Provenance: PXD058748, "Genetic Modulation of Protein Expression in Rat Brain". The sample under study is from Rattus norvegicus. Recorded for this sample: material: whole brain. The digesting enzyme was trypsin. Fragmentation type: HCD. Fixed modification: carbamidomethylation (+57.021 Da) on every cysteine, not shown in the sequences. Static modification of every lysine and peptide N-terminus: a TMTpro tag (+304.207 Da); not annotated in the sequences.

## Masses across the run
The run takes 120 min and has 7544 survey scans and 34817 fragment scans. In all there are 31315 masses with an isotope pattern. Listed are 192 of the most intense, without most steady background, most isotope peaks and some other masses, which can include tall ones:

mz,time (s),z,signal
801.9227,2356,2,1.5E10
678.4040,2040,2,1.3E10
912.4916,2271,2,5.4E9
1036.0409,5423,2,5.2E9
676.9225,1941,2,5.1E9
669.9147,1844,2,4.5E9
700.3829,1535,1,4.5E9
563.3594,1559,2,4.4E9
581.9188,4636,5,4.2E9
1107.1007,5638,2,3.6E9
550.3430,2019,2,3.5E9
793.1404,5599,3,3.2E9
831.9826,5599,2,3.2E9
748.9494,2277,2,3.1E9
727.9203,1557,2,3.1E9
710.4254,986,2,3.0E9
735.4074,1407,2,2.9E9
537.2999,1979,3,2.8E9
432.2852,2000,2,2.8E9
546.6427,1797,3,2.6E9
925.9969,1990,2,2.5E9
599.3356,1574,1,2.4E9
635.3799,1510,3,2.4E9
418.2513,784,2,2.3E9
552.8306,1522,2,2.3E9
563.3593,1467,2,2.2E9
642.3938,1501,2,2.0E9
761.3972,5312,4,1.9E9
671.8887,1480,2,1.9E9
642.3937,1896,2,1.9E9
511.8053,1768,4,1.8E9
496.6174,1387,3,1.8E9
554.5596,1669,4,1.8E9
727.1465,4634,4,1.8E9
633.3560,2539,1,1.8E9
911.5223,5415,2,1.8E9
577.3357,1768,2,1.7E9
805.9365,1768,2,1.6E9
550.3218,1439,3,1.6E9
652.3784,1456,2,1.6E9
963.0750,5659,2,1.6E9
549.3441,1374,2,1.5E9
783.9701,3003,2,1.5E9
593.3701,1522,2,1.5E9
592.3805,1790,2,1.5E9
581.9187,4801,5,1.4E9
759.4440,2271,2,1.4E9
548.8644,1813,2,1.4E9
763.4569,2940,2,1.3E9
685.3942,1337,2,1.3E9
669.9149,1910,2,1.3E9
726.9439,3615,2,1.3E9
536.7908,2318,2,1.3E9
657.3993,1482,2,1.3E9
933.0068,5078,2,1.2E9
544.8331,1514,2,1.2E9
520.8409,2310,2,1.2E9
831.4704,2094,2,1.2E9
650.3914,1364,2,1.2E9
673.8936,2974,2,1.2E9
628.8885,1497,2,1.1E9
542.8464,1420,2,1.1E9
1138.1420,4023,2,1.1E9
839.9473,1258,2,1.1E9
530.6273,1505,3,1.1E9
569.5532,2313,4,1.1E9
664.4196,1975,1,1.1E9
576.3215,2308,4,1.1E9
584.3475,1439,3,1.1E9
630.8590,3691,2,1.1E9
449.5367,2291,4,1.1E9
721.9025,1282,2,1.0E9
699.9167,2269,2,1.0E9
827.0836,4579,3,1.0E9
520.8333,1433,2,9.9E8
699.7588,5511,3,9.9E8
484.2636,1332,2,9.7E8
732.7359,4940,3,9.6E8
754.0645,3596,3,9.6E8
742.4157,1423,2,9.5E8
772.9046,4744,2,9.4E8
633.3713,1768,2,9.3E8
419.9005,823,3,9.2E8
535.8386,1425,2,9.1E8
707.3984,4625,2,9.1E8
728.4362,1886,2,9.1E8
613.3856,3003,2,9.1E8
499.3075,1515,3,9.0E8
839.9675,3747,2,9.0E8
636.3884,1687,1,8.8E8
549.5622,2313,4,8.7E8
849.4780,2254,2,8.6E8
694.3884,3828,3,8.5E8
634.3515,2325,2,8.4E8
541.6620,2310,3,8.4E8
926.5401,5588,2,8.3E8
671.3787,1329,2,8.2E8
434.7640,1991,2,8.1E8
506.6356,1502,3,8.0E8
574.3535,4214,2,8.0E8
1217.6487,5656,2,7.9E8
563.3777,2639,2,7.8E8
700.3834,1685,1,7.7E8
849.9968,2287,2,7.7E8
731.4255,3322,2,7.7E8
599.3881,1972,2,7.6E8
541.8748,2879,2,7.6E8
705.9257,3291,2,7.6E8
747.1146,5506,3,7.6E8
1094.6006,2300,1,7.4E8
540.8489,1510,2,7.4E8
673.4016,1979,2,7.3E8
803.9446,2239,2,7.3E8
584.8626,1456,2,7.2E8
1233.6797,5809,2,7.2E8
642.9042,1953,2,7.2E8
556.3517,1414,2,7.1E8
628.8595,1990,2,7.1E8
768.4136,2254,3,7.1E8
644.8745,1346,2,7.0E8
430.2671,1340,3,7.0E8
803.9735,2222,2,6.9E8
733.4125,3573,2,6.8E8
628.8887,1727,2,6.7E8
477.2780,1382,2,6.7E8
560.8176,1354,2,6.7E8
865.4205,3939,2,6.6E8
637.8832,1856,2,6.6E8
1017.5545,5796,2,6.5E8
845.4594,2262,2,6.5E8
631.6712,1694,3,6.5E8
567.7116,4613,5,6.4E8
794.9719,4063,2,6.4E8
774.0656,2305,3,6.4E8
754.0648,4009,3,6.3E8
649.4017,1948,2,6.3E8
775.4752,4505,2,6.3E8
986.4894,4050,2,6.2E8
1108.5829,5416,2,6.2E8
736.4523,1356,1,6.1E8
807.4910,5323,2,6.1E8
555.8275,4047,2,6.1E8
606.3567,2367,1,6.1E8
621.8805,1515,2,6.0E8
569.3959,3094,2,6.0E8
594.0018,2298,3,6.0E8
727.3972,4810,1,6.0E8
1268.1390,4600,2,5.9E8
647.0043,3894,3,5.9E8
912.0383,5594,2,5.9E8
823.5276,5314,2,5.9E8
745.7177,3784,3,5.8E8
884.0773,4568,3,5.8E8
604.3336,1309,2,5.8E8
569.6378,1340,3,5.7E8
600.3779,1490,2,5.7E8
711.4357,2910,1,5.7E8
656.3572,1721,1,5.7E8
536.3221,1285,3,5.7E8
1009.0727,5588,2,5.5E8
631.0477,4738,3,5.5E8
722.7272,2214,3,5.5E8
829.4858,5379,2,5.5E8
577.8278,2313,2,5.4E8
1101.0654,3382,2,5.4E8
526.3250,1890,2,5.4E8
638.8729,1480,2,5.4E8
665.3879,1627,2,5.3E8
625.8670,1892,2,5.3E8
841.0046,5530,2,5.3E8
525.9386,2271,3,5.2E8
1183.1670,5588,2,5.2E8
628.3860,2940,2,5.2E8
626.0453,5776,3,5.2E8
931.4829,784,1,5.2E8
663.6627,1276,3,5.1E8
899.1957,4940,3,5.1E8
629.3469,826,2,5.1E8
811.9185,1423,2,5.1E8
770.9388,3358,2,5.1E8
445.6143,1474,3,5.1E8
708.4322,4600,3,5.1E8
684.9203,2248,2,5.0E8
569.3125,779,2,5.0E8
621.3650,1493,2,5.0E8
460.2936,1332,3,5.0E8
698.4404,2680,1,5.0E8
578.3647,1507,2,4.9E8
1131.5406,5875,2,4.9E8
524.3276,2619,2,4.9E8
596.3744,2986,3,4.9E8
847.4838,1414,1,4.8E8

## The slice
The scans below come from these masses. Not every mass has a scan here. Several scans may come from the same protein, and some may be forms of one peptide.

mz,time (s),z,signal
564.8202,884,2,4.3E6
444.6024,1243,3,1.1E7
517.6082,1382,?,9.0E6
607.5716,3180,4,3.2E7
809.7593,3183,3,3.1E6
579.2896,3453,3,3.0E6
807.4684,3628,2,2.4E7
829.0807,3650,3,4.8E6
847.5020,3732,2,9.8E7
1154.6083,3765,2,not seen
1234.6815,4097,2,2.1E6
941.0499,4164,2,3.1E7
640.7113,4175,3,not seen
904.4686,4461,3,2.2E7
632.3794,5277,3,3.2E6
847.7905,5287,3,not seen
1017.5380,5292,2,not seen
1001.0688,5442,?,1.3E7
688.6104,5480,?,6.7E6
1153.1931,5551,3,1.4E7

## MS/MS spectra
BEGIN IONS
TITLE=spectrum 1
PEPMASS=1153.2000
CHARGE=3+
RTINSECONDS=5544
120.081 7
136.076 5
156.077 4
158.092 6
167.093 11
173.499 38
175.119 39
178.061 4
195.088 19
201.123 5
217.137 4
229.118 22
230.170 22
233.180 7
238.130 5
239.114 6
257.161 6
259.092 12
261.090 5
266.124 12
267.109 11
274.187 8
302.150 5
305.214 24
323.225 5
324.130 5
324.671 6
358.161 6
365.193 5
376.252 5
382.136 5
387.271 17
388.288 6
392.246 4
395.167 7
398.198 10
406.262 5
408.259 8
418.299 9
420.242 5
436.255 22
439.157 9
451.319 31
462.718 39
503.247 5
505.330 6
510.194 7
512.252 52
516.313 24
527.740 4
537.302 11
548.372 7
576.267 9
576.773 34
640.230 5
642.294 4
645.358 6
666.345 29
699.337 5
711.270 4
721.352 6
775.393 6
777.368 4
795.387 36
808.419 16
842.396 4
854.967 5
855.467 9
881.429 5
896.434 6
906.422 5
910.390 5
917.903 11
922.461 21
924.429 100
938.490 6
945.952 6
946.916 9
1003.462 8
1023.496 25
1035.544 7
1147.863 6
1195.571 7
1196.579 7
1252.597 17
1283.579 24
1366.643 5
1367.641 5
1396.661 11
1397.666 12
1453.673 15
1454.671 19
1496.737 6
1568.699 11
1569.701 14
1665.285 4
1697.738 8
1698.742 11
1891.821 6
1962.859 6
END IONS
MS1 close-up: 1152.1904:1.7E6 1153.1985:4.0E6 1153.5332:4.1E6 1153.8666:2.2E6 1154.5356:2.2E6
Peptide: MTEEEVEMLVAGHEDSNGCINYEELVR [0.99]
From: RCG42490, isoform CRA_d (rCG_42490, A6KSD5)
Fragment assignments: imm. Y at 136.076 | y1-NH3 at 158.092 | internal GH-CO at 167.093 | y1 at 175.119 | internal GH at 195.088 | internal EV-CO at 201.123 | internal EV at 229.118 | internal HE-CO at 239.114 | y2-NH3 at 257.161 | internal EE at 259.092 | internal EM at 261.090 | internal AGH at 266.124 | internal HE at 267.109 | y2 at 274.187 | intact tag at 305.214 | internal GHE at 324.130 | internal EEV at 358.161 | internal VAGH at 365.193 | internal HED at 382.136 | y3 at 387.271 | internal AGHE at 395.167 | a1 at 408.259 | b1 at 436.255 | internal GHED at 439.157 | y4 at 516.313 | b2 at 537.302 | y5 at 645.358 | b3 at 666.345 | b4 at 795.387 | y6 at 808.419 | a5 at 896.434 | b5-H2O at 906.422 | y15 2+ at 917.903 | y7 at 922.461 | b5 at 924.429 | b6 at 1023.496 | y8 at 1035.544 | y9 at 1195.571 | y9 13C at 1196.579 | y10 at 1252.597 | b8 at 1283.579 | y11 at 1366.643 | y11 13C at 1367.641 | b9 at 1396.661 | b9 13C at 1397.666 | y12 at 1453.673 | y12 13C at 1454.671 | y13 at 1568.699 | y13 13C at 1569.701 | y14 at 1697.738 | y14 13C at 1698.742 | y16 at 1891.821 | y17 at 1962.859

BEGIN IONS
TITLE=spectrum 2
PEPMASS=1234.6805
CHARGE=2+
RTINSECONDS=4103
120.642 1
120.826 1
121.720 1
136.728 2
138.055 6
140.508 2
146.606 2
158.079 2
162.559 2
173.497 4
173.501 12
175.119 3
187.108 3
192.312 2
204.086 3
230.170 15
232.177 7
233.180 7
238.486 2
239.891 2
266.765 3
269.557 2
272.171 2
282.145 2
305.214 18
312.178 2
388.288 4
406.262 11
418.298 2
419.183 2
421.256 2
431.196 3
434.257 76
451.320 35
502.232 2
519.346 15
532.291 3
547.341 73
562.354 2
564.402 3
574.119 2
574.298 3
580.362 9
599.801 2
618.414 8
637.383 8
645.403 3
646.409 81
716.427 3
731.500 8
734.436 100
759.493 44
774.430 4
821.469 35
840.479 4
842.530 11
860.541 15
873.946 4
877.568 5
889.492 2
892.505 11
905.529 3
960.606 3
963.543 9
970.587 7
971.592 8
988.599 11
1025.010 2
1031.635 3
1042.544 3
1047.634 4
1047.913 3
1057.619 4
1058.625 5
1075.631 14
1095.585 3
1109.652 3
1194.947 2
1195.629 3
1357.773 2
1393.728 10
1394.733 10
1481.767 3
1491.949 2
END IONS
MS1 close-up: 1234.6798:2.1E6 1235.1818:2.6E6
Peptide: EIVLTQSPTTMAASPGEK [0.99]
From: RCG64263 (rCG_64263, A6KN01)
Fragment assignments: intact tag at 305.214 | a1 at 406.262 | internal PTTM at 431.196 | b1 at 434.257 | y1 at 451.320 | internal PTTMA at 502.232 | a2 at 519.346 | b2 at 547.341 | y2-H2O at 562.354 | y2 at 580.362 | a3 at 618.414 | y3 at 637.383 | b3 at 646.409 | y4-H2O at 716.427 | a4 at 731.500 | y4 at 734.436 | b4 at 759.493 | y5 at 821.469 | b5-H2O at 842.530 | b5 at 860.541 | y6 at 892.505 | a6 at 960.606 | y7 at 963.543 | b6-H2O at 970.587 | b6-H2O 13C at 971.592 | b6 at 988.599 | a7 at 1047.634 | b7-H2O at 1057.619 | b7 at 1075.631 | y9 at 1195.629 | y11 at 1393.728 | y11 13C at 1394.733

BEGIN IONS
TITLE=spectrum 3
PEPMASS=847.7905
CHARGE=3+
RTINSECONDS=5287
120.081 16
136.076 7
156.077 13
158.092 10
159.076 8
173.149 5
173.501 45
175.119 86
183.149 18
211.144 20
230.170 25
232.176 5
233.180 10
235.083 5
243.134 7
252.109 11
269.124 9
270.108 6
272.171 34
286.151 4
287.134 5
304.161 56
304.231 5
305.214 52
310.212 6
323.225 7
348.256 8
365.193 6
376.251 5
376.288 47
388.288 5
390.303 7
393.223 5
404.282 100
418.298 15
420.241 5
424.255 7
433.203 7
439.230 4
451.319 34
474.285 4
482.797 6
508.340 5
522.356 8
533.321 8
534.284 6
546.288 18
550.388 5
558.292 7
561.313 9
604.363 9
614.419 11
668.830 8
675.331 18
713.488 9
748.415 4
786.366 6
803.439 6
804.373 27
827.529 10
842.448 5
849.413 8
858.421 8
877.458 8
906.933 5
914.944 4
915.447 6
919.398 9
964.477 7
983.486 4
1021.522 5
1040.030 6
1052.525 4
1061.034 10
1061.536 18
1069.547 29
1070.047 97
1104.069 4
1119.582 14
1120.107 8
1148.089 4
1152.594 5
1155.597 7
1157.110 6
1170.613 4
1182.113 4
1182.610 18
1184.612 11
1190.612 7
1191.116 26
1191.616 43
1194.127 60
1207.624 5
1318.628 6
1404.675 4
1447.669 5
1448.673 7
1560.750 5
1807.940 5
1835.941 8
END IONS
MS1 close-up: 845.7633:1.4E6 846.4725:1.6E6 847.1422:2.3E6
Peptide: VPIVNHLEFLRDEELEER [0.99]
From: E3 ubiquitin-protein ligase HUWE1 (Huwe1, P51593)
Fragment assignments: imm. F at 120.081 | y1-NH3 at 158.092 | y1 at 175.119 | y2-H2O at 286.151 | y2-NH3 at 287.134 | y2 at 304.161 | intact tag at 305.214 | internal PIV at 310.212 | internal NHL at 365.193 | a1 at 376.288 | b1 at 404.282 | internal PIVN at 424.255 | y3 at 433.203 | b6-NH3 2+ at 474.285 | b6 2+ at 482.797 | y4 at 546.288 | internal PIVNH at 561.313 | b3 at 614.419 | y5 at 675.331 | b4 at 713.488 | y6-H2O at 786.366 | y6 at 804.373 | b5 at 827.529 | y13-NH3 2+ at 849.413 | y14 2+ at 914.944 | y14 2+ 13C at 915.447 | y7 at 919.398 | y15 2+ at 964.477 | y17-NH3 2+ at 1061.034 | y17-NH3 2+ 13C at 1061.536 | y17 2+ at 1069.547 | y10-NH3 at 1318.628 | y11-NH3 at 1447.669 | y11-NH3 13C at 1448.673 | y12-NH3 at 1560.750

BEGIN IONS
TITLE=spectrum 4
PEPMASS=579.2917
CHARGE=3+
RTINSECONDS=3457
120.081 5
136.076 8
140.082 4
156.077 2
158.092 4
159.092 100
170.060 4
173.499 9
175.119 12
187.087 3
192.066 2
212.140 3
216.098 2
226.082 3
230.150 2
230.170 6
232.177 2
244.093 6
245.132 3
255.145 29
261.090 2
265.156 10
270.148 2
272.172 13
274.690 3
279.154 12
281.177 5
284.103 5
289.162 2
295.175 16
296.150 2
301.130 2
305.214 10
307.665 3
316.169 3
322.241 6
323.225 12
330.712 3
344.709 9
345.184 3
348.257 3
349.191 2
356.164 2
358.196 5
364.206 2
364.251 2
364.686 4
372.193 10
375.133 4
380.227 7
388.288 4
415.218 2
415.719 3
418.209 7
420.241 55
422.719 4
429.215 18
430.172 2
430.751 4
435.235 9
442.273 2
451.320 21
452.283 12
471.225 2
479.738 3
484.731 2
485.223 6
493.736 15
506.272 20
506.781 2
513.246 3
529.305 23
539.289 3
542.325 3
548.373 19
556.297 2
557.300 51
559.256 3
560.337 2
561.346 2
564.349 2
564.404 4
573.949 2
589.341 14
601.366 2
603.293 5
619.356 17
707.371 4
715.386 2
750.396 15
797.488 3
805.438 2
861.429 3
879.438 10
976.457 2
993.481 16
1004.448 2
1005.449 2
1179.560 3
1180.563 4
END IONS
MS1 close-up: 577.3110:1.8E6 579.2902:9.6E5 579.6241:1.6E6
Peptide: DHWNEMLAYPR [0.99]
From: Synaptotagmin-6 (Syt6, Q62746)
Fragment assignments: imm. Y at 136.076 | y1-NH3 at 158.092 | imm. W at 159.092 | y1 at 175.119 | internal NE-CO at 216.098 | internal NE-H2O at 226.082 | internal NE at 244.093 | internal ML at 245.132 | y2-NH3 at 255.145 | internal EM at 261.090 | b2-H2O 2+ at 270.148 | y2 at 272.172 | b2 2+ at 279.154 | internal WN at 301.130 | intact tag at 305.214 | internal MLA at 316.169 | b3 2+ at 372.193 | internal NEM at 375.133 | y3-NH3 at 418.209 | b1 at 420.241 | b4 2+ at 429.215 | internal WNE at 430.172 | y3 at 435.235 | b5-H2O 2+ at 484.731 | b5-NH3 2+ at 485.223 | b5 2+ at 493.736 | y4 at 506.272 | a2 at 529.305 | b2-H2O at 539.289 | b2 at 557.300 | b6 2+ at 559.256 | y5 at 619.356 | a3 at 715.386 | y6 at 750.396 | y7-H2O at 861.429 | y7 at 879.438 | y8-NH3 at 976.457 | y8 at 993.481 | y9 at 1179.560 | y9 13C at 1180.563

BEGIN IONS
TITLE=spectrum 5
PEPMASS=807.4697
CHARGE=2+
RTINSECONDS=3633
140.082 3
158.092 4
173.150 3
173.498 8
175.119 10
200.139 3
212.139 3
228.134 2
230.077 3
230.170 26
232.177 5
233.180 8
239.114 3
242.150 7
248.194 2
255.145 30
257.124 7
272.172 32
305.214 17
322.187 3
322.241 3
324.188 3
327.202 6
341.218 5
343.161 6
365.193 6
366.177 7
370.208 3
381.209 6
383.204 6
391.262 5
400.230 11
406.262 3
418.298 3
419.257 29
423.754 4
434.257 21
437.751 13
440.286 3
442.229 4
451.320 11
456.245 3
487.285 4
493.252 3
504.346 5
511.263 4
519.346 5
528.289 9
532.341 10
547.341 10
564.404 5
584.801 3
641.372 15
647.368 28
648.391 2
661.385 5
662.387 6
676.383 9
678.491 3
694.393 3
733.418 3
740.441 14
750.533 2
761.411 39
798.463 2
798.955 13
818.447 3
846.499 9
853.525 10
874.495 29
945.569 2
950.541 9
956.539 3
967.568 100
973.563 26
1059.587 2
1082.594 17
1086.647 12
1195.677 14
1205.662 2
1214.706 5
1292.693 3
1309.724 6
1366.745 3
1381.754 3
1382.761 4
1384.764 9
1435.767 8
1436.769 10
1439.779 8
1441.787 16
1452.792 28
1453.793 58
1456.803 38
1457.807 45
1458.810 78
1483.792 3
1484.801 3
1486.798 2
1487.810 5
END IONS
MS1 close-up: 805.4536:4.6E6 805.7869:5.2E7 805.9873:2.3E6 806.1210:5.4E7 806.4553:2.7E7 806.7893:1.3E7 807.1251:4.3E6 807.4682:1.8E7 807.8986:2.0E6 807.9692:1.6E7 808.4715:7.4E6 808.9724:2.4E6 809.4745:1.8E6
Peptide: NLDNIVLQQPR [0.99]
From: Exocyst complex component (Exoc6b, A0ABK0M2U2)
Fragment assignments: y1-NH3 at 158.092 | y1 at 175.119 | internal NI-CO at 200.139 | internal NI at 228.134 | internal DN at 230.077 | internal LQ at 242.150 | y2-NH3 at 255.145 | internal QQ at 257.124 | y2 at 272.172 | intact tag at 305.214 | internal NIV at 327.202 | internal VLQ at 341.218 | internal LDN at 343.161 | internal LQQ at 370.208 | y3-NH3 at 383.204 | a1 at 391.262 | y3 at 400.230 | b1 at 419.257 | internal NIVL at 440.286 | internal DNIV at 442.229 | internal LDNI at 456.245 | a2 at 504.346 | y4-NH3 at 511.263 | y4 at 528.289 | b2 at 532.341 | y5 at 641.372 | b3 at 647.368 | a4 at 733.418 | y6 at 740.441 | b4 at 761.411 | precursor-H2O 2+ at 798.463 | precursor-NH3 2+ at 798.955 | a5 at 846.499 | y7 at 853.525 | b5 at 874.495 | a6 at 945.569 | y8-NH3 at 950.541 | b6-NH3 at 956.539 | y8 at 967.568 | b6 at 973.563 | y9 at 1082.594 | b7 at 1086.647 | y10 at 1195.677 | b8 at 1214.706

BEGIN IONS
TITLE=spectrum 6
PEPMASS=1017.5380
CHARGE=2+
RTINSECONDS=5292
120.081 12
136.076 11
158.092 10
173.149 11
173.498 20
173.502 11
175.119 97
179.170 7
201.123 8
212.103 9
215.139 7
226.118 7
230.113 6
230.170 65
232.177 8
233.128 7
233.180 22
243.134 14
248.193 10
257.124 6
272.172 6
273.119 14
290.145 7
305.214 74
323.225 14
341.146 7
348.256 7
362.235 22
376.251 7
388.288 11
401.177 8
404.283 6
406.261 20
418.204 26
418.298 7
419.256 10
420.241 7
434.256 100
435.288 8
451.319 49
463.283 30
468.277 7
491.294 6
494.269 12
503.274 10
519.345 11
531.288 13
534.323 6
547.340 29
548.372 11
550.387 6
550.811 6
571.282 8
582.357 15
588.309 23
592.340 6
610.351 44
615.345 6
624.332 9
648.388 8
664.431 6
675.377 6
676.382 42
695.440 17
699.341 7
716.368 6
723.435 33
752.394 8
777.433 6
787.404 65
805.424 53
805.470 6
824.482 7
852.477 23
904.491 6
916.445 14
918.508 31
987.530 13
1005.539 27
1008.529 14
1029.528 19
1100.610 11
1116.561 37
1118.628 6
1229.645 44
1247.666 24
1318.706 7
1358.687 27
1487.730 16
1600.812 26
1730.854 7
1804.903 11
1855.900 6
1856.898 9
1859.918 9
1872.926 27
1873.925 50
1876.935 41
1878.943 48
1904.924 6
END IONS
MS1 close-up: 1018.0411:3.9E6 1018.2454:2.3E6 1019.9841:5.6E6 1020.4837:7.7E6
Peptide: ELEELSLEAQGIGADR [0.99]
From: Eukaryotic translation initiation factor 5B (Eif5b, B2GUV7)
Fragment assignments: y1-NH3 at 158.092 | y1 at 175.119 | internal LS at 201.123 | internal LE-CO at 215.139 | internal LE at 243.134 | internal AQG at 257.124 | y2-NH3 at 273.119 | y2 at 290.145 | intact tag at 305.214 | y4-NH3 at 401.177 | a1 at 406.261 | y4 at 418.204 | b1 at 434.256 | a2 at 519.345 | y5 at 531.288 | b2 at 547.340 | y6-NH3 at 571.282 | y6 at 588.309 | a3 at 648.388 | b3 at 676.382 | y7-NH3 at 699.341 | y7 at 716.368 | a4 at 777.433 | y8 at 787.404 | b4 at 805.424 | y9 at 916.445 | b5 at 918.508 | b6-H2O at 987.530 | b6 at 1005.539 | precursor-H2O 2+ at 1008.529 | y10 at 1029.528 | b7-H2O at 1100.610 | y11 at 1116.561 | b7 at 1118.628 | y12 at 1229.645 | b8 at 1247.666 | b9 at 1318.706 | y13 at 1358.687 | y14 at 1487.730 | y15 at 1600.812

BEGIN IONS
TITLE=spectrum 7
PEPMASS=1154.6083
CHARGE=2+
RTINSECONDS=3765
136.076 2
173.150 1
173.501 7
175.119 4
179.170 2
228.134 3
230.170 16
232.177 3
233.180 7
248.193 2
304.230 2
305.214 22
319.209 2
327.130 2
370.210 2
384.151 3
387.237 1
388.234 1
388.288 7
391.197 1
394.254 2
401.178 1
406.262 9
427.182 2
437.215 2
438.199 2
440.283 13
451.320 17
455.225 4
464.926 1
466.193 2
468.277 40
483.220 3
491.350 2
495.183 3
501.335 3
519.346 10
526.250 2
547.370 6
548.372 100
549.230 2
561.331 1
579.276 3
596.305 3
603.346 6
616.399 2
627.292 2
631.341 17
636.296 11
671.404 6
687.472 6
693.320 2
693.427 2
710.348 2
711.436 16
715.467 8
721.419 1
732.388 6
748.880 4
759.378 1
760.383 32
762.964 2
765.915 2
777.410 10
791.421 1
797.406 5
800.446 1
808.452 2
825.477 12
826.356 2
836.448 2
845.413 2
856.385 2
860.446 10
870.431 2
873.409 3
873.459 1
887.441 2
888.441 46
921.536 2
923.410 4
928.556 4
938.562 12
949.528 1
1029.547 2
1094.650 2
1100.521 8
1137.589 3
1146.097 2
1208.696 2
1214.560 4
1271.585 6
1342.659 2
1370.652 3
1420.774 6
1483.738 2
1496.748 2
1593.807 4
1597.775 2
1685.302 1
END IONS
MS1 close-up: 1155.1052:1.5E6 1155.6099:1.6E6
Peptide: YYEQPDNGVLNYPK [0.99]
From: Sodium/potassium-transporting ATPase subunit beta-2 (Atp1b2, P13638)
Fragment assignments: imm. Y at 136.076 | internal LN at 228.134 | intact tag at 305.214 | internal PDN at 327.130 | internal PDNG at 384.151 | internal LNY at 391.197 | a1 at 440.283 | y1 at 451.320 | b1 at 468.277 | internal PDNGV at 483.220 | y2 at 548.372 | internal PDNGVL at 596.305 | a2 at 603.346 | b2 at 631.341 | y3-H2O at 693.427 | y3 at 711.436 | a3 at 732.388 | b3 at 760.383 | y11-H2O 2+ at 765.915 | y4-NH3 at 808.452 | y4 at 825.477 | a4 at 860.446 | b4-H2O at 870.431 | b4 at 888.441 | y5-NH3 at 921.536 | y5 at 938.562 | y7 at 1094.650 | b6 at 1100.521 | precursor-NH3 2+ at 1146.097 | y8 at 1208.696 | b7 at 1214.560 | b8 at 1271.585 | a9 at 1342.659 | b9 at 1370.652 | y10 at 1420.774 | b10 at 1483.738 | b11 at 1597.775

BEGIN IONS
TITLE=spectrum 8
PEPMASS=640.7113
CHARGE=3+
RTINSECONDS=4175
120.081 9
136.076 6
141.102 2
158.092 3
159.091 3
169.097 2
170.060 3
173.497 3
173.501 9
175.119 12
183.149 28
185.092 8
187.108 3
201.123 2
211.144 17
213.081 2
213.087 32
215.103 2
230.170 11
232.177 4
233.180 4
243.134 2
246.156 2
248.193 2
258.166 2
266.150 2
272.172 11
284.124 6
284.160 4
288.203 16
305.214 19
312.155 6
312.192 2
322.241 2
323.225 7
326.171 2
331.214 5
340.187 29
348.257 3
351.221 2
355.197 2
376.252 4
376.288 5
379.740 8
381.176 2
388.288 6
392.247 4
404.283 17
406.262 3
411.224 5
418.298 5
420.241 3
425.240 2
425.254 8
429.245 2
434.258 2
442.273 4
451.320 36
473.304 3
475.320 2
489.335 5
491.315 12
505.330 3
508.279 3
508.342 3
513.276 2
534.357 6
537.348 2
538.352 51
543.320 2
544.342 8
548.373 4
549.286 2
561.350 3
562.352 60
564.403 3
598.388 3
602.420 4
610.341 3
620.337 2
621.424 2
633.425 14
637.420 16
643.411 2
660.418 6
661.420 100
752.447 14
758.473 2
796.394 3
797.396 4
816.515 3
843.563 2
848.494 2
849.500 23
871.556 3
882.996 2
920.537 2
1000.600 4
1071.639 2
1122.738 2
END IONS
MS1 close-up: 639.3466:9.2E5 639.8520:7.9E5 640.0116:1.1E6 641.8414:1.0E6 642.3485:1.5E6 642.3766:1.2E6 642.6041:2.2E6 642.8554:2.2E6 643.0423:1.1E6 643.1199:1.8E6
Peptide: VSAVPIEAPDVSK [0.99]
From: Protein unc-13 homolog A (Unc13a, Q62768)
Fragment assignments: internal AP-CO at 141.102 | internal AP at 169.097 | internal PI-CO at 183.149 | internal PD-CO at 185.092 | internal VS at 187.108 | internal PI at 211.144 | internal PD at 213.087 | internal DV at 215.103 | internal IE at 243.134 | internal APD at 284.124 | intact tag at 305.214 | internal PDV at 312.155 | internal PIE at 340.187 | internal SAVP at 355.197 | a1 at 376.288 | b1 at 404.283 | internal PIEA at 411.224 | y5 2+ at 425.254 | y1 at 451.320 | b2-H2O at 473.304 | b2 at 491.315 | internal PIEAP at 508.279 | a3 at 534.357 | y2 at 538.352 | b3-H2O at 544.342 | b3 at 562.352 | a4 at 633.425 | y3 at 637.420 | b4-H2O at 643.411 | b4 at 661.420 | y4 at 752.447 | b5 at 758.473 | a6 at 843.563 | y5 at 849.500 | b6 at 871.556 | y6 at 920.537 | b7 at 1000.600 | b8 at 1071.639

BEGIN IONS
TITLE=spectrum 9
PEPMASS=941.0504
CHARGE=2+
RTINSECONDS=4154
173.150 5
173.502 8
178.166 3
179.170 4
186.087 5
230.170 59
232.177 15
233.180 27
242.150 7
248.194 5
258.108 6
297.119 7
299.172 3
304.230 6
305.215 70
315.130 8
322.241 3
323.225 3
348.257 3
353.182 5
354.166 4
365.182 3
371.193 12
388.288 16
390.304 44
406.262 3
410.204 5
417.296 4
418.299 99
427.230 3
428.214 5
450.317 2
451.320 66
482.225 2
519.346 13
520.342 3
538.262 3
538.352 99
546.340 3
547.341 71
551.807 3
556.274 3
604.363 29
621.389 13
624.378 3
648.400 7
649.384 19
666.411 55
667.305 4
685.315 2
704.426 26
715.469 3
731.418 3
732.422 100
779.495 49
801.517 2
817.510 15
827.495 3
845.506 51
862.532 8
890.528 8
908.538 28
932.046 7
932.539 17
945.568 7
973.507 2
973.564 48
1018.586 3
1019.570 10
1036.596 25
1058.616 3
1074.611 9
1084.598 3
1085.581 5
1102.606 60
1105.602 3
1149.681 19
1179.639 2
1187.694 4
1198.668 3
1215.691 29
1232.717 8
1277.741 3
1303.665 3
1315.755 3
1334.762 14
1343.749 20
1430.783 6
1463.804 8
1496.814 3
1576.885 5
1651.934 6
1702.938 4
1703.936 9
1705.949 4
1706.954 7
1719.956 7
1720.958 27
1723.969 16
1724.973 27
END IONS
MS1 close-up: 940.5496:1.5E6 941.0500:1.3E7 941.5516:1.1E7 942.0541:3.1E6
Peptide: LEGQLQELQSK [0.99]
From: Myosin heavy chain 11 (Myh11, A0A8I5ZNN9)
Fragment assignments: internal GQ at 186.087 | internal QL at 242.150 | internal QE at 258.108 | internal EGQ-H2O at 297.119 | internal GQL at 299.172 | intact tag at 305.215 | internal EGQ at 315.130 | internal LQE-H2O at 353.182 | internal LQE at 371.193 | a1 at 390.304 | b1 at 418.299 | internal GQLQ at 427.230 | internal EGQL at 428.214 | y1 at 451.320 | a2 at 519.346 | y2-H2O at 520.342 | y2 at 538.352 | b2 at 547.341 | b3 at 604.363 | y3-H2O at 648.400 | y3-NH3 at 649.384 | y3 at 666.411 | a4 at 704.426 | b4 at 732.422 | y4 at 779.495 | a5 at 817.510 | b5-H2O at 827.495 | b5 at 845.506 | y5-H2O at 890.528 | y5 at 908.538 | precursor-H2O 2+ at 932.046 | precursor-NH3 2+ at 932.539 | a6 at 945.568 | b6 at 973.564 | y6-H2O at 1018.586 | y6-NH3 at 1019.570 | y6 at 1036.596 | a7 at 1074.611 | b7-H2O at 1084.598 | b7-NH3 at 1085.581 | b7 at 1102.606 | y7 at 1149.681 | a8 at 1187.694 | b8-NH3 at 1198.668 | b8 at 1215.691 | y8 at 1277.741 | a9 at 1315.755 | y9 at 1334.762 | b9 at 1343.749 | b10 at 1430.783 | y10 at 1463.804

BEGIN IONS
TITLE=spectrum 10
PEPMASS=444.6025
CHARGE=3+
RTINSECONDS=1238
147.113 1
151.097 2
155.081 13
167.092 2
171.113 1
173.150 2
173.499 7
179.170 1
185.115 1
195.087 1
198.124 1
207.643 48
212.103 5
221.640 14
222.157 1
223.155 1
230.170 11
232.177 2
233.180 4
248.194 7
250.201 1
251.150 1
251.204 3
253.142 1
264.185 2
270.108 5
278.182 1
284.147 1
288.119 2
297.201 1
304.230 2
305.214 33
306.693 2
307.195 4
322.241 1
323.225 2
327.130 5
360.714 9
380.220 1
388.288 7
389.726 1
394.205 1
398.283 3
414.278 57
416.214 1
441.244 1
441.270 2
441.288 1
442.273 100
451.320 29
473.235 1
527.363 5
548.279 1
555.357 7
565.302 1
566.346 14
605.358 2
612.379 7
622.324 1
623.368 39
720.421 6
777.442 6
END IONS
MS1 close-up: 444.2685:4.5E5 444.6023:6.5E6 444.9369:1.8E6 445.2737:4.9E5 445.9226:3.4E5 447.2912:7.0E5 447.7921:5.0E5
Peptide: HIGPGDK [0.99]
From: Glycine cleavage system P protein (Gldc, A0A8I6AWV3)
Fragment assignments: internal GP at 155.081 | internal IG at 171.113 | internal GPG at 212.103 | b1 2+ at 221.640 | internal PGD at 270.108 | b2 2+ at 278.182 | intact tag at 305.214 | b3 2+ at 306.693 | internal GPGD at 327.130 | y4 2+ at 360.714 | y5-H2O 2+ at 380.220 | a1 at 414.278 | b6 2+ at 441.244 | b1 at 442.273 | y1 at 451.320 | a2 at 527.363 | b2 at 555.357 | y2 at 566.346 | y3-H2O at 605.358 | b3 at 612.379 | y3 at 623.368 | y4 at 720.421 | y5 at 777.442

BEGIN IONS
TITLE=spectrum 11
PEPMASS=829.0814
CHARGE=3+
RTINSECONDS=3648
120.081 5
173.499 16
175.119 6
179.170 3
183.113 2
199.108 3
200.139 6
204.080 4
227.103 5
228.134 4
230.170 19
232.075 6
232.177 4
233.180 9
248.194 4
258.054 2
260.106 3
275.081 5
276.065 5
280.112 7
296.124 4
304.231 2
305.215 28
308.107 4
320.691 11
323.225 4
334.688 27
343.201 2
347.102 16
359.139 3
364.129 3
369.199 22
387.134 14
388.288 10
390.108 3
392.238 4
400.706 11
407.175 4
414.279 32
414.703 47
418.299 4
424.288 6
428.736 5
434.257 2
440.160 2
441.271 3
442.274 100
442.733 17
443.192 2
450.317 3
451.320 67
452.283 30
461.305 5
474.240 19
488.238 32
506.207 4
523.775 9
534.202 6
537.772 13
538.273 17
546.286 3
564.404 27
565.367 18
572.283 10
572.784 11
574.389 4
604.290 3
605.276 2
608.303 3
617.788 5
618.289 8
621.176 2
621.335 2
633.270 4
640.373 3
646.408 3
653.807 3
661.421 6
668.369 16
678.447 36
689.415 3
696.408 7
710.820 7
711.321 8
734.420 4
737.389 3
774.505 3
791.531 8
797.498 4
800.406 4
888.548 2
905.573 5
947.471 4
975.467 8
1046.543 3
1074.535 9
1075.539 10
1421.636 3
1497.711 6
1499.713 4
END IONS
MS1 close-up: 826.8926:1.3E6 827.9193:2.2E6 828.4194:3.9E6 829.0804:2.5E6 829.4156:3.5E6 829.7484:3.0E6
Peptide: HPECFVCADCNLNLK [0.99]
From: PDZ and LIM domain protein 3 (Pdlim3, Q66HS7)
Fragment assignments: imm. F at 120.081 | internal PE-CO at 199.108 | internal NL-CO at 200.139 | internal CA-CO at 204.080 | internal PE at 227.103 | internal NL at 228.134 | internal CA at 232.075 | internal VC at 260.106 | internal CN at 275.081 | internal DC at 276.065 | internal CF-CO at 280.112 | intact tag at 305.215 | internal CF at 308.107 | b3 2+ at 334.688 | internal CAD at 347.102 | internal PEC at 387.134 | internal DCN at 390.108 | internal CFV at 407.175 | a1 at 414.279 | b4 2+ at 414.703 | b1 at 442.274 | y1 at 451.320 | b5 2+ at 488.238 | internal PECF at 534.202 | b6 2+ at 537.772 | b6 2+ 13C at 538.273 | y2 at 564.404 | b7 2+ at 617.788 | b7 2+ 13C at 618.289 | internal PECFV at 633.270 | a3 at 640.373 | y3-NH3 at 661.421 | b3 at 668.369 | y3 at 678.447 | b9 2+ at 710.820 | b9 2+ 13C at 711.321 | y4-NH3 at 774.505 | y4 at 791.531 | y5-NH3 at 888.548 | y5 at 905.573 | a5 at 947.471 | b5 at 975.467 | a6 at 1046.543 | b6 at 1074.535 | b6 13C at 1075.539

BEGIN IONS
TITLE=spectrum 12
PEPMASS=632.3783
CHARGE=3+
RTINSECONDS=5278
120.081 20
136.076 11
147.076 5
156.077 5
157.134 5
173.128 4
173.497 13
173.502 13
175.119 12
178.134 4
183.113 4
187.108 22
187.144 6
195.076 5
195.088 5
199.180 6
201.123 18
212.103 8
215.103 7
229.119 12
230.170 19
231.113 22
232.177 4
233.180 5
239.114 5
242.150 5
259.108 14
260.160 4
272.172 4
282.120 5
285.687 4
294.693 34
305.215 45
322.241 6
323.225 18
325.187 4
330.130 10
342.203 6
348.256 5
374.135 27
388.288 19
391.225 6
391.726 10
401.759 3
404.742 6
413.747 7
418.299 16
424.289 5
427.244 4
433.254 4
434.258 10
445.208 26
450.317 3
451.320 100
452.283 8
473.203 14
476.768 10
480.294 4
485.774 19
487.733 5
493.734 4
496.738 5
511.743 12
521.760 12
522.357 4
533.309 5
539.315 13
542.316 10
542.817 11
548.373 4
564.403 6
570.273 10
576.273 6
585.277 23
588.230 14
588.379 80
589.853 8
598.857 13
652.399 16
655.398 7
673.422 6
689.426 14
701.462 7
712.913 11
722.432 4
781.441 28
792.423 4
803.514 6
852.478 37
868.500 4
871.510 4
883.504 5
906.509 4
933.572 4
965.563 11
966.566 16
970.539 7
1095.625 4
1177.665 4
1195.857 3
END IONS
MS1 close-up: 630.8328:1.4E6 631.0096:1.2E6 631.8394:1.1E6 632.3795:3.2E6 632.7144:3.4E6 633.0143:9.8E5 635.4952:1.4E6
Peptide: FSLEALQTIHK [0.99]
From: Stromal interaction molecule 2 (Stim2, A0A8I6A6S4)
Fragment assignments: imm. F at 120.081 | y2 2+ at 294.693 | intact tag at 305.215 | y4 2+ at 401.759 | a1 at 424.289 | y1 at 451.320 | b1 at 452.283 | b2 at 539.315 | y2 at 588.379 | b3 at 652.399 | y3 at 701.462 | y10 2+ at 722.432 | b4 at 781.441 | b5 at 852.478 | b6 at 965.563

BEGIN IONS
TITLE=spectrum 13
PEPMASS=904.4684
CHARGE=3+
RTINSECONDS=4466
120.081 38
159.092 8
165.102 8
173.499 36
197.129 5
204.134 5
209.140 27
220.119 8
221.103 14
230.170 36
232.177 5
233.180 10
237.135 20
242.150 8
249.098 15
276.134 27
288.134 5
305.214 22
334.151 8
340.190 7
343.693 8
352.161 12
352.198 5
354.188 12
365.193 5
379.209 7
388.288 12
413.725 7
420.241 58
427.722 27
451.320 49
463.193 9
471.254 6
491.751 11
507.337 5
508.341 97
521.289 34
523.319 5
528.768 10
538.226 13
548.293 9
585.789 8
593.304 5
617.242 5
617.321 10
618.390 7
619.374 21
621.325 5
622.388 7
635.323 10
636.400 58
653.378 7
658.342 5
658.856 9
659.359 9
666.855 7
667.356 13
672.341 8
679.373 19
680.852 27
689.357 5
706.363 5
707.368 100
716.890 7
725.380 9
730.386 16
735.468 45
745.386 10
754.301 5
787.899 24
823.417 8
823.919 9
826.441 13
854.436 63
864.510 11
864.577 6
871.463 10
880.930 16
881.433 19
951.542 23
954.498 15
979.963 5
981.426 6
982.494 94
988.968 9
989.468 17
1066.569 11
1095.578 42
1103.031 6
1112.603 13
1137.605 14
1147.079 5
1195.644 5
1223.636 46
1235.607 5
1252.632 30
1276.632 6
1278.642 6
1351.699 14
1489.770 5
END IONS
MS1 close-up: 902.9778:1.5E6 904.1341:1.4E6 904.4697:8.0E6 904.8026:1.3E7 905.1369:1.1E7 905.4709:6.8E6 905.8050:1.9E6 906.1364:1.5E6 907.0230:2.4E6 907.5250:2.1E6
Peptide: DTWFQLQHVDADSEVQGK [0.99]
From: Ras GTPase-activating protein 3 (Rasa3, Q9QYJ2)
Fragment assignments: imm. F at 120.081 | imm. W at 159.092 | internal HV-CO at 209.140 | internal HV at 237.135 | internal QL at 242.150 | internal FQ at 276.134 | internal TW at 288.134 | intact tag at 305.214 | internal HVD at 352.161 | internal QHV at 365.193 | internal LQH at 379.209 | b1 at 420.241 | y1 at 451.320 | y2 at 508.341 | b2 at 521.289 | y3-H2O at 618.390 | y3-NH3 at 619.374 | y3 at 636.400 | y10-H2O 2+ at 667.356 | b8-NH3 2+ at 672.341 | a3 at 679.373 | b8 2+ at 680.852 | b3-H2O at 689.357 | b3 at 707.368 | b9 2+ at 730.386 | y4 at 735.468 | b10 2+ at 787.899 | b11 2+ at 823.417 | b11 2+ 13C at 823.919 | a4 at 826.441 | b4 at 854.436 | y5 at 864.510 | b12 2+ at 880.930 | b12 2+ 13C at 881.433 | y6 at 951.542 | a5 at 954.498 | b14-H2O 2+ at 979.963 | b5 at 982.494 | b14 2+ at 988.968 | b14 2+ 13C at 989.468 | y7 at 1066.569 | b6 at 1095.578 | y8 at 1137.605 | a7 at 1195.644 | b7 at 1223.636 | y9-NH3 at 1235.607 | y9 at 1252.632 | y10 at 1351.699

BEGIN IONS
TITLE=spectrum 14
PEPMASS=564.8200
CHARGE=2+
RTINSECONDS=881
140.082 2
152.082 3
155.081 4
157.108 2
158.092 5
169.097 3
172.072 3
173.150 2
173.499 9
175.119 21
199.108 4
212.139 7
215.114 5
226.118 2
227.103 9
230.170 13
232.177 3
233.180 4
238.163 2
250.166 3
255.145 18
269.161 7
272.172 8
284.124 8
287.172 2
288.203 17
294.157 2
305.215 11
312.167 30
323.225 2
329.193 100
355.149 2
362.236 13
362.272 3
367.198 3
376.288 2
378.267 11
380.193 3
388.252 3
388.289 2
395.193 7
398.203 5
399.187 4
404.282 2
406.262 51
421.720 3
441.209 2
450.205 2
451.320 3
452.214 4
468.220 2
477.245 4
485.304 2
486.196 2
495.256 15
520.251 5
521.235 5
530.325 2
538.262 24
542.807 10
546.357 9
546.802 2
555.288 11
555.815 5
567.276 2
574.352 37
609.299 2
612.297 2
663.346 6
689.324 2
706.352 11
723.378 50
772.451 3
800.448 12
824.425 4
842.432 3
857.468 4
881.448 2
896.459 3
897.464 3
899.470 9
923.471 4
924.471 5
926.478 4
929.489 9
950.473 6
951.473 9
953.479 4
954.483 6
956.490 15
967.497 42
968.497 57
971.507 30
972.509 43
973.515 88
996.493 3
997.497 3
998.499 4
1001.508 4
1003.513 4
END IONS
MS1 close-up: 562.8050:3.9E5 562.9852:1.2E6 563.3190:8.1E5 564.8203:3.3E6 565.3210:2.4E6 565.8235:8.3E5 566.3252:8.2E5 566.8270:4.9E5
Peptide: TPAPEGPR [0.95]
From: Patatin-like phospholipase domain containing 6 (Pnpla6, M0R715)
Fragment assignments: internal GP at 155.081 | y1-H2O at 157.108 | y1-NH3 at 158.092 | internal PA at 169.097 | y1 at 175.119 | internal PE-CO at 199.108 | internal PE at 227.103 | y2-NH3 at 255.145 | y2 at 272.172 | internal PEG at 284.124 | intact tag at 305.215 | y3-NH3 at 312.167 | y3 at 329.193 | a1 at 378.267 | internal PAPE at 395.193 | b1 at 406.262 | y4-NH3 at 441.209 | internal PAPEG at 452.214 | b2-H2O at 485.304 | y5-NH3 at 538.262 | a3 at 546.357 | y5 at 555.288 | precursor-H2O 2+ at 555.815 | b3 at 574.352 | y6-NH3 at 609.299 | y7-NH3 at 706.352 | y7 at 723.378 | a5 at 772.451 | b5 at 800.448 | b6 at 857.468

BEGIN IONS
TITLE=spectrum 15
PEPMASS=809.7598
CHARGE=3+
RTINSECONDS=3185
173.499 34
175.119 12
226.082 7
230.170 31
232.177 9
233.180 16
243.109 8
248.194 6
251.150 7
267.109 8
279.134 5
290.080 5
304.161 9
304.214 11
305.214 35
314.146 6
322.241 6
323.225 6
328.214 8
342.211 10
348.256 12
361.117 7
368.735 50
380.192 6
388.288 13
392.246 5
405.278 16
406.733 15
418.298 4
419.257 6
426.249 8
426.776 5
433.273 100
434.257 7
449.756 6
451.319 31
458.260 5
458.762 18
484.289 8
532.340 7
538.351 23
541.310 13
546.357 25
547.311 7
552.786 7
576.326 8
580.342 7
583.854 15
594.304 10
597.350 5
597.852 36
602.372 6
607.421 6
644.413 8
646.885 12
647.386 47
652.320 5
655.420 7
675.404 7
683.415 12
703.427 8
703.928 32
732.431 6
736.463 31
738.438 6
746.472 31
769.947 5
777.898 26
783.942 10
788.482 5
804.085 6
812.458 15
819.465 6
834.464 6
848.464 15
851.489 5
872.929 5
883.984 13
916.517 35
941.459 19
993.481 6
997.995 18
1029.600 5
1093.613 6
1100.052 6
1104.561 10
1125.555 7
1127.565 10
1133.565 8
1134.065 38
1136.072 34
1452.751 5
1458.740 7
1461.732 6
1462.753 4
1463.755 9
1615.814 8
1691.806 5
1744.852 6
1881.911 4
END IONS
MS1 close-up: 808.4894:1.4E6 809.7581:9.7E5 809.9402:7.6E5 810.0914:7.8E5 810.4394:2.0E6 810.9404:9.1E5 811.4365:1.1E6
Peptide: QLHEYETELEDERK [0.99]
From: Myosin heavy chain 11 (Myh11, A0A8I5ZNN9)
Fragment assignments: y2 2+ at 304.214 | intact tag at 305.214 | b3 2+ at 342.211 | y3 2+ at 368.735 | internal LHE at 380.192 | a1 at 405.278 | b4 2+ at 406.733 | y4 2+ at 426.249 | b1 at 433.273 | y1 at 451.319 | b2 at 546.357 | y6 2+ at 547.311 | b6 2+ at 552.786 | b7-H2O 2+ at 594.304 | y2 at 607.421 | a3 at 655.420 | b3 at 683.415 | y3 at 736.463 | precursor-NH3 3+ at 804.085 | b4 at 812.458 | y4-NH3 at 834.464 | y4 at 851.489 | y11 2+ at 872.929 | y12 2+ at 941.459 | y13 2+ at 997.995 | y6 at 1093.613 | b6 at 1104.561 | y9 at 1452.751 | y10 at 1615.814 | b11 at 1691.806 | y11 at 1744.852 | y12 at 1881.911

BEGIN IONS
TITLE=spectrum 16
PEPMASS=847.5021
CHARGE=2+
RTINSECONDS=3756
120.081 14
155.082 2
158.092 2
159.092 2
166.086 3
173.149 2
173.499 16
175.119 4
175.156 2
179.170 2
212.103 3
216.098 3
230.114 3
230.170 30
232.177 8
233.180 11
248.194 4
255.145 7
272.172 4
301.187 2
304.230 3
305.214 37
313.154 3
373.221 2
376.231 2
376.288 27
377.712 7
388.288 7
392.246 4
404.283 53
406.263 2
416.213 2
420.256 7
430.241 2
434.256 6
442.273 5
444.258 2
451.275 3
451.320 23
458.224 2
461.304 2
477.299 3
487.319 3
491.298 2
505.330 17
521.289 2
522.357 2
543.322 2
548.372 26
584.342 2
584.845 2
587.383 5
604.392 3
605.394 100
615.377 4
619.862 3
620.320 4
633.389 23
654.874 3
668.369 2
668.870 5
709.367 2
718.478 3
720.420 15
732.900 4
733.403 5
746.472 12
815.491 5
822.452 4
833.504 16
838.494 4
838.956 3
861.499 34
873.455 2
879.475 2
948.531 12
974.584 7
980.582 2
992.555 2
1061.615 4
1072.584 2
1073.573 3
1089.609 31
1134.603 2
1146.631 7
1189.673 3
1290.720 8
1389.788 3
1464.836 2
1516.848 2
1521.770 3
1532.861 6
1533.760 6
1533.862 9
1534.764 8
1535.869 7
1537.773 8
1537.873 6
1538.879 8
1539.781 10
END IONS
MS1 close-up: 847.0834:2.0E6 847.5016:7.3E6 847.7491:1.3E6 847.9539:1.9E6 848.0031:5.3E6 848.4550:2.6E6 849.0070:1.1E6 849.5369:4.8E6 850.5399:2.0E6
Peptide: VTQLDLDGPK [0.99]
From: 28 kDa heat- and acid-stable phosphoprotein (Pdap1, Q62785)
Fragment assignments: internal GP at 155.082 | internal TQ-H2O at 212.103 | internal TQ at 230.114 | intact tag at 305.214 | a1 at 376.288 | b1 at 404.283 | y1 at 451.320 | internal TQLD at 458.224 | b2-H2O at 487.319 | b2 at 505.330 | y2 at 548.372 | y3-H2O at 587.383 | y3 at 605.394 | b3-H2O at 615.377 | b3 at 633.389 | a4 at 718.478 | y4 at 720.420 | b4 at 746.472 | y5-H2O at 815.491 | y5 at 833.504 | precursor-H2O 2+ at 838.494 | b5 at 861.499 | y6 at 948.531 | b6 at 974.584 | y7 at 1061.615 | b7-NH3 at 1072.584 | b7 at 1089.609 | b8 at 1146.631 | y8 at 1189.673 | y9 at 1290.720

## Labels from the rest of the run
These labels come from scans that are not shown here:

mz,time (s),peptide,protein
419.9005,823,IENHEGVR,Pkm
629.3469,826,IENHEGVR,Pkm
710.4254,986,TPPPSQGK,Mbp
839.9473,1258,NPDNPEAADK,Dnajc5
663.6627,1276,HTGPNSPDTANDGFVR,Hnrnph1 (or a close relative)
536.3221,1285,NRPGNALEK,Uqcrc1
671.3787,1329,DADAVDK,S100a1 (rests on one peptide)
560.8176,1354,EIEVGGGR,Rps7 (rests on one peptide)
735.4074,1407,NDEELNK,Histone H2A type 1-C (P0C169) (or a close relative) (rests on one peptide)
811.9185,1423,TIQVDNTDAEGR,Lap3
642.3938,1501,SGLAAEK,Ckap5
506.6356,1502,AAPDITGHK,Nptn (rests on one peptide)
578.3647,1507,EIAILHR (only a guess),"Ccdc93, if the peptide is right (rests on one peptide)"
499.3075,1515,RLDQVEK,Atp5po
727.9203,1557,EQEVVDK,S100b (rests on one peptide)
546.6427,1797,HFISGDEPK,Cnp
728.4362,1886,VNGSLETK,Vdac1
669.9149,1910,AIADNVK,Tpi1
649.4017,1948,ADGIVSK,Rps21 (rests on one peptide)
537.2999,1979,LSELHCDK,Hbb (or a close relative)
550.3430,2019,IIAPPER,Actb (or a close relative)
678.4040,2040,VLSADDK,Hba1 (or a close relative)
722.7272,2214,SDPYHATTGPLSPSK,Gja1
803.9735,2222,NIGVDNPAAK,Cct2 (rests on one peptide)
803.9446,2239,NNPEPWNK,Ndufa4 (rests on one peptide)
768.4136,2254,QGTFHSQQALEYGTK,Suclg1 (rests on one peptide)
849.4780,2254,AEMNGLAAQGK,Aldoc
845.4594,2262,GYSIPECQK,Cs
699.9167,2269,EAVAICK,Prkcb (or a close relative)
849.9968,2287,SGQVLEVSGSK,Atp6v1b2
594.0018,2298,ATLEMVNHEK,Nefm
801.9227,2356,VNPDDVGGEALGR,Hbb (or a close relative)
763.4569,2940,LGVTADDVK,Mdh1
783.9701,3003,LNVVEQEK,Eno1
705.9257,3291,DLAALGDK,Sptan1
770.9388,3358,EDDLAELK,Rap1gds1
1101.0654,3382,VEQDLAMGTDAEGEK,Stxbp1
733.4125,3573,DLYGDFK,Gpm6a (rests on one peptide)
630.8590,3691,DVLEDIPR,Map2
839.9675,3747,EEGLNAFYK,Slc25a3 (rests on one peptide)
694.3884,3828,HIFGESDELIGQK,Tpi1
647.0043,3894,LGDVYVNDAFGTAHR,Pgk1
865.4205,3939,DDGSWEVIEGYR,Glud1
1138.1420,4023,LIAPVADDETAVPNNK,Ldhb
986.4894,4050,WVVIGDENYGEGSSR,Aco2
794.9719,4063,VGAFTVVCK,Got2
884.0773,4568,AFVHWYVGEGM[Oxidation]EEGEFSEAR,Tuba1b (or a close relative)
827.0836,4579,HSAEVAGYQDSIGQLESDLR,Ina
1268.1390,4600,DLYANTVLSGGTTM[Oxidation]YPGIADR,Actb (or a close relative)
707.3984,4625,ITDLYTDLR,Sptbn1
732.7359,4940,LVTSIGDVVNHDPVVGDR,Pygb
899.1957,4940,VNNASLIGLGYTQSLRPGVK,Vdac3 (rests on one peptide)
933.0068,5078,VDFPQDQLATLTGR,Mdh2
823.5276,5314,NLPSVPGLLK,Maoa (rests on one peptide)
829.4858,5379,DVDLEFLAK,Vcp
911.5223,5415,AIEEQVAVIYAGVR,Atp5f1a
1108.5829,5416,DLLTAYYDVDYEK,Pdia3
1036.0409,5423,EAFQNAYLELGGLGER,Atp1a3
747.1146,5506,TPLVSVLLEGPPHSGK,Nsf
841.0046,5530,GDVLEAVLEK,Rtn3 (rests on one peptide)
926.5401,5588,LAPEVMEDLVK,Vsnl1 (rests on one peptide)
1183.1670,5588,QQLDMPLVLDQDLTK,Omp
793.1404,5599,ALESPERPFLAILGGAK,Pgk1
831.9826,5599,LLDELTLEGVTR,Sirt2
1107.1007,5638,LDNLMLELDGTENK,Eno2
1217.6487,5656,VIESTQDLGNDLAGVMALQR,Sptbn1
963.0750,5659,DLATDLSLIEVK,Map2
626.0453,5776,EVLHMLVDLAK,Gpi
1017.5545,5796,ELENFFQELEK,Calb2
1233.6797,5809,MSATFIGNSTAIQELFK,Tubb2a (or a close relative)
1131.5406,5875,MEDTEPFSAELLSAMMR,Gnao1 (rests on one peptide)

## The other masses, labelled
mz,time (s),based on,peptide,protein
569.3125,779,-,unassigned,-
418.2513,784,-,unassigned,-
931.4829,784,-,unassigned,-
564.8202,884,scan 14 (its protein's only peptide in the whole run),TPAPEGPR,Pnpla6 (rests on one peptide)
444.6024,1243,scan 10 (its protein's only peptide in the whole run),HIGPGDK,Gldc (rests on one peptide)
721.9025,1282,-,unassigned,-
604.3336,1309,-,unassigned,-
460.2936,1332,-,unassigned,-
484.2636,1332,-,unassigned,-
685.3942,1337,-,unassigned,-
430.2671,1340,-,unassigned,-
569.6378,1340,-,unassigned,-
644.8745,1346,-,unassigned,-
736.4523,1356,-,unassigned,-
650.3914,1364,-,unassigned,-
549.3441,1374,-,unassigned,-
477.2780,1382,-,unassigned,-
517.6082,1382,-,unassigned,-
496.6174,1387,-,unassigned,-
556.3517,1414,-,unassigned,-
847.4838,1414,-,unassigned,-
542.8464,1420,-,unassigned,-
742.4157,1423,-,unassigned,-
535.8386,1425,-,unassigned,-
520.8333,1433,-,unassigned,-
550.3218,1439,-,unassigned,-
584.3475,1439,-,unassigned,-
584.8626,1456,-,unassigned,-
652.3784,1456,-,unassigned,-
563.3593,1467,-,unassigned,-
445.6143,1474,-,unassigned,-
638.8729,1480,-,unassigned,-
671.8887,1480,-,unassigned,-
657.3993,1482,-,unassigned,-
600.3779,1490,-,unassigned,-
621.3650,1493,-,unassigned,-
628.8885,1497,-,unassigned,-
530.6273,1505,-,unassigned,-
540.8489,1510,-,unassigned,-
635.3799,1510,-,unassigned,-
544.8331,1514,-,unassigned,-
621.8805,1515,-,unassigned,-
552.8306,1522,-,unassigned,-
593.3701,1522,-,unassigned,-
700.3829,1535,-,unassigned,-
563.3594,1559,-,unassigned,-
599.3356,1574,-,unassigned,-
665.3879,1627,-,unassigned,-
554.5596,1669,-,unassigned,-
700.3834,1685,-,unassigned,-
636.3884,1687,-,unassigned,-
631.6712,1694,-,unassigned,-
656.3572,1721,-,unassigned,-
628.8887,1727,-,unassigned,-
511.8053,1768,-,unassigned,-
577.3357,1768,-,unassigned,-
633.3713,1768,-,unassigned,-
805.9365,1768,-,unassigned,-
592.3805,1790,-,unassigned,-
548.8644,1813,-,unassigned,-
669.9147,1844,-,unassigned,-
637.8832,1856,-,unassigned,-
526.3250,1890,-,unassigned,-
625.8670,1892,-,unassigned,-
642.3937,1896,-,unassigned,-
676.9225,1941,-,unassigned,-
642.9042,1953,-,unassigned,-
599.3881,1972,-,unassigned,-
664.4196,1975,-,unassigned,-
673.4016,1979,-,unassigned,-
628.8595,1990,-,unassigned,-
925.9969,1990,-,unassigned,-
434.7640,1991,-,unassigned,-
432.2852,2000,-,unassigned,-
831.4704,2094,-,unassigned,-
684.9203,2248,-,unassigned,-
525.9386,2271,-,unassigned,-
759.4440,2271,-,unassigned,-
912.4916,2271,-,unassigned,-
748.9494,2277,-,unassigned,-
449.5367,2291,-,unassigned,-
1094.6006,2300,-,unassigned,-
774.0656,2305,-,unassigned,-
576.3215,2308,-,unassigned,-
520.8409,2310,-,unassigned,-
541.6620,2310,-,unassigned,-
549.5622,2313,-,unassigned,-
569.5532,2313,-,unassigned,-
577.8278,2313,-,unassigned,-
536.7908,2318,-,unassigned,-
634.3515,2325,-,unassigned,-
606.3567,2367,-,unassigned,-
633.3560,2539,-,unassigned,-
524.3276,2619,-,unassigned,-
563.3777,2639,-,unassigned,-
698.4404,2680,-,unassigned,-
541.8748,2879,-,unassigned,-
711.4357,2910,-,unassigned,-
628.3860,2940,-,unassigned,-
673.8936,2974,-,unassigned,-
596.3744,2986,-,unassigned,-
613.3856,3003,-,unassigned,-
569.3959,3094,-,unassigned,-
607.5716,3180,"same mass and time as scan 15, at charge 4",QLHEYETELEDERK,Myh11
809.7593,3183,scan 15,QLHEYETELEDERK,Myh11
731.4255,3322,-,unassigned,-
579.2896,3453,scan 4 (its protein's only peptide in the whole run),DHWNEMLAYPR,Syt6 (rests on one peptide)
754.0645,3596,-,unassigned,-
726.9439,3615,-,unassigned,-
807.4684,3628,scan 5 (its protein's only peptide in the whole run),NLDNIVLQQPR,Exoc6b (rests on one peptide)
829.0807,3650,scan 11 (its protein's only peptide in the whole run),HPECFVCADCNLNLK,Pdlim3 (rests on one peptide)
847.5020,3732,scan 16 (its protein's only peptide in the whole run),VTQLDLDGPK,Pdap1 (rests on one peptide)
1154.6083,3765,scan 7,YYEQPDNGVLNYPK,Atp1b2
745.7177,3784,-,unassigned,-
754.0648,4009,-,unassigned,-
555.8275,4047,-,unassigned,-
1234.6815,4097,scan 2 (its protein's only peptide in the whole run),EIVLTQSPTTMAASPGEK,RCG64263 (A6KN01) (rests on one peptide)
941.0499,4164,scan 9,LEGQLQELQSK,Myh11
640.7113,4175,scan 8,VSAVPIEAPDVSK,Unc13a
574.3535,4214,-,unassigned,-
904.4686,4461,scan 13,DTWFQLQHVDADSEVQGK,Rasa3
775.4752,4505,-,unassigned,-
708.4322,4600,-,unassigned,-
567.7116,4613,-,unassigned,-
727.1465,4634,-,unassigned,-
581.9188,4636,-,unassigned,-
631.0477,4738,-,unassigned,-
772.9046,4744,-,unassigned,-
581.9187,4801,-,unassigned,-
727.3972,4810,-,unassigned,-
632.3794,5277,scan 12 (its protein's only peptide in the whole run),FSLEALQTIHK,Stim2 (rests on one peptide)
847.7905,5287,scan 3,VPIVNHLEFLRDEELEER,Huwe1
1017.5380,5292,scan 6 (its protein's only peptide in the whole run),ELEELSLEAQGIGADR,Eif5b (rests on one peptide)
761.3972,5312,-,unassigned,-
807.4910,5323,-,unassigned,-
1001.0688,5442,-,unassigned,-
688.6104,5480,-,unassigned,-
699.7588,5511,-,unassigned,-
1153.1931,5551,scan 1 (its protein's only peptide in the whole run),MTEEEVEMLVAGHEDSNGCINYEELVR,"RCG42490, isoform CRA_d (A6KSD5) (rests on one peptide)"
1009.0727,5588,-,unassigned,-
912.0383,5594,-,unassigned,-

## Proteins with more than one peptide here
- Scans 9 and 15: 2 peptides of Myosin heavy chain 11 (Myh11, A0A8I5ZNN9). These scans cover residues 1264-1274 and 1604-1617 of its 1980 residues.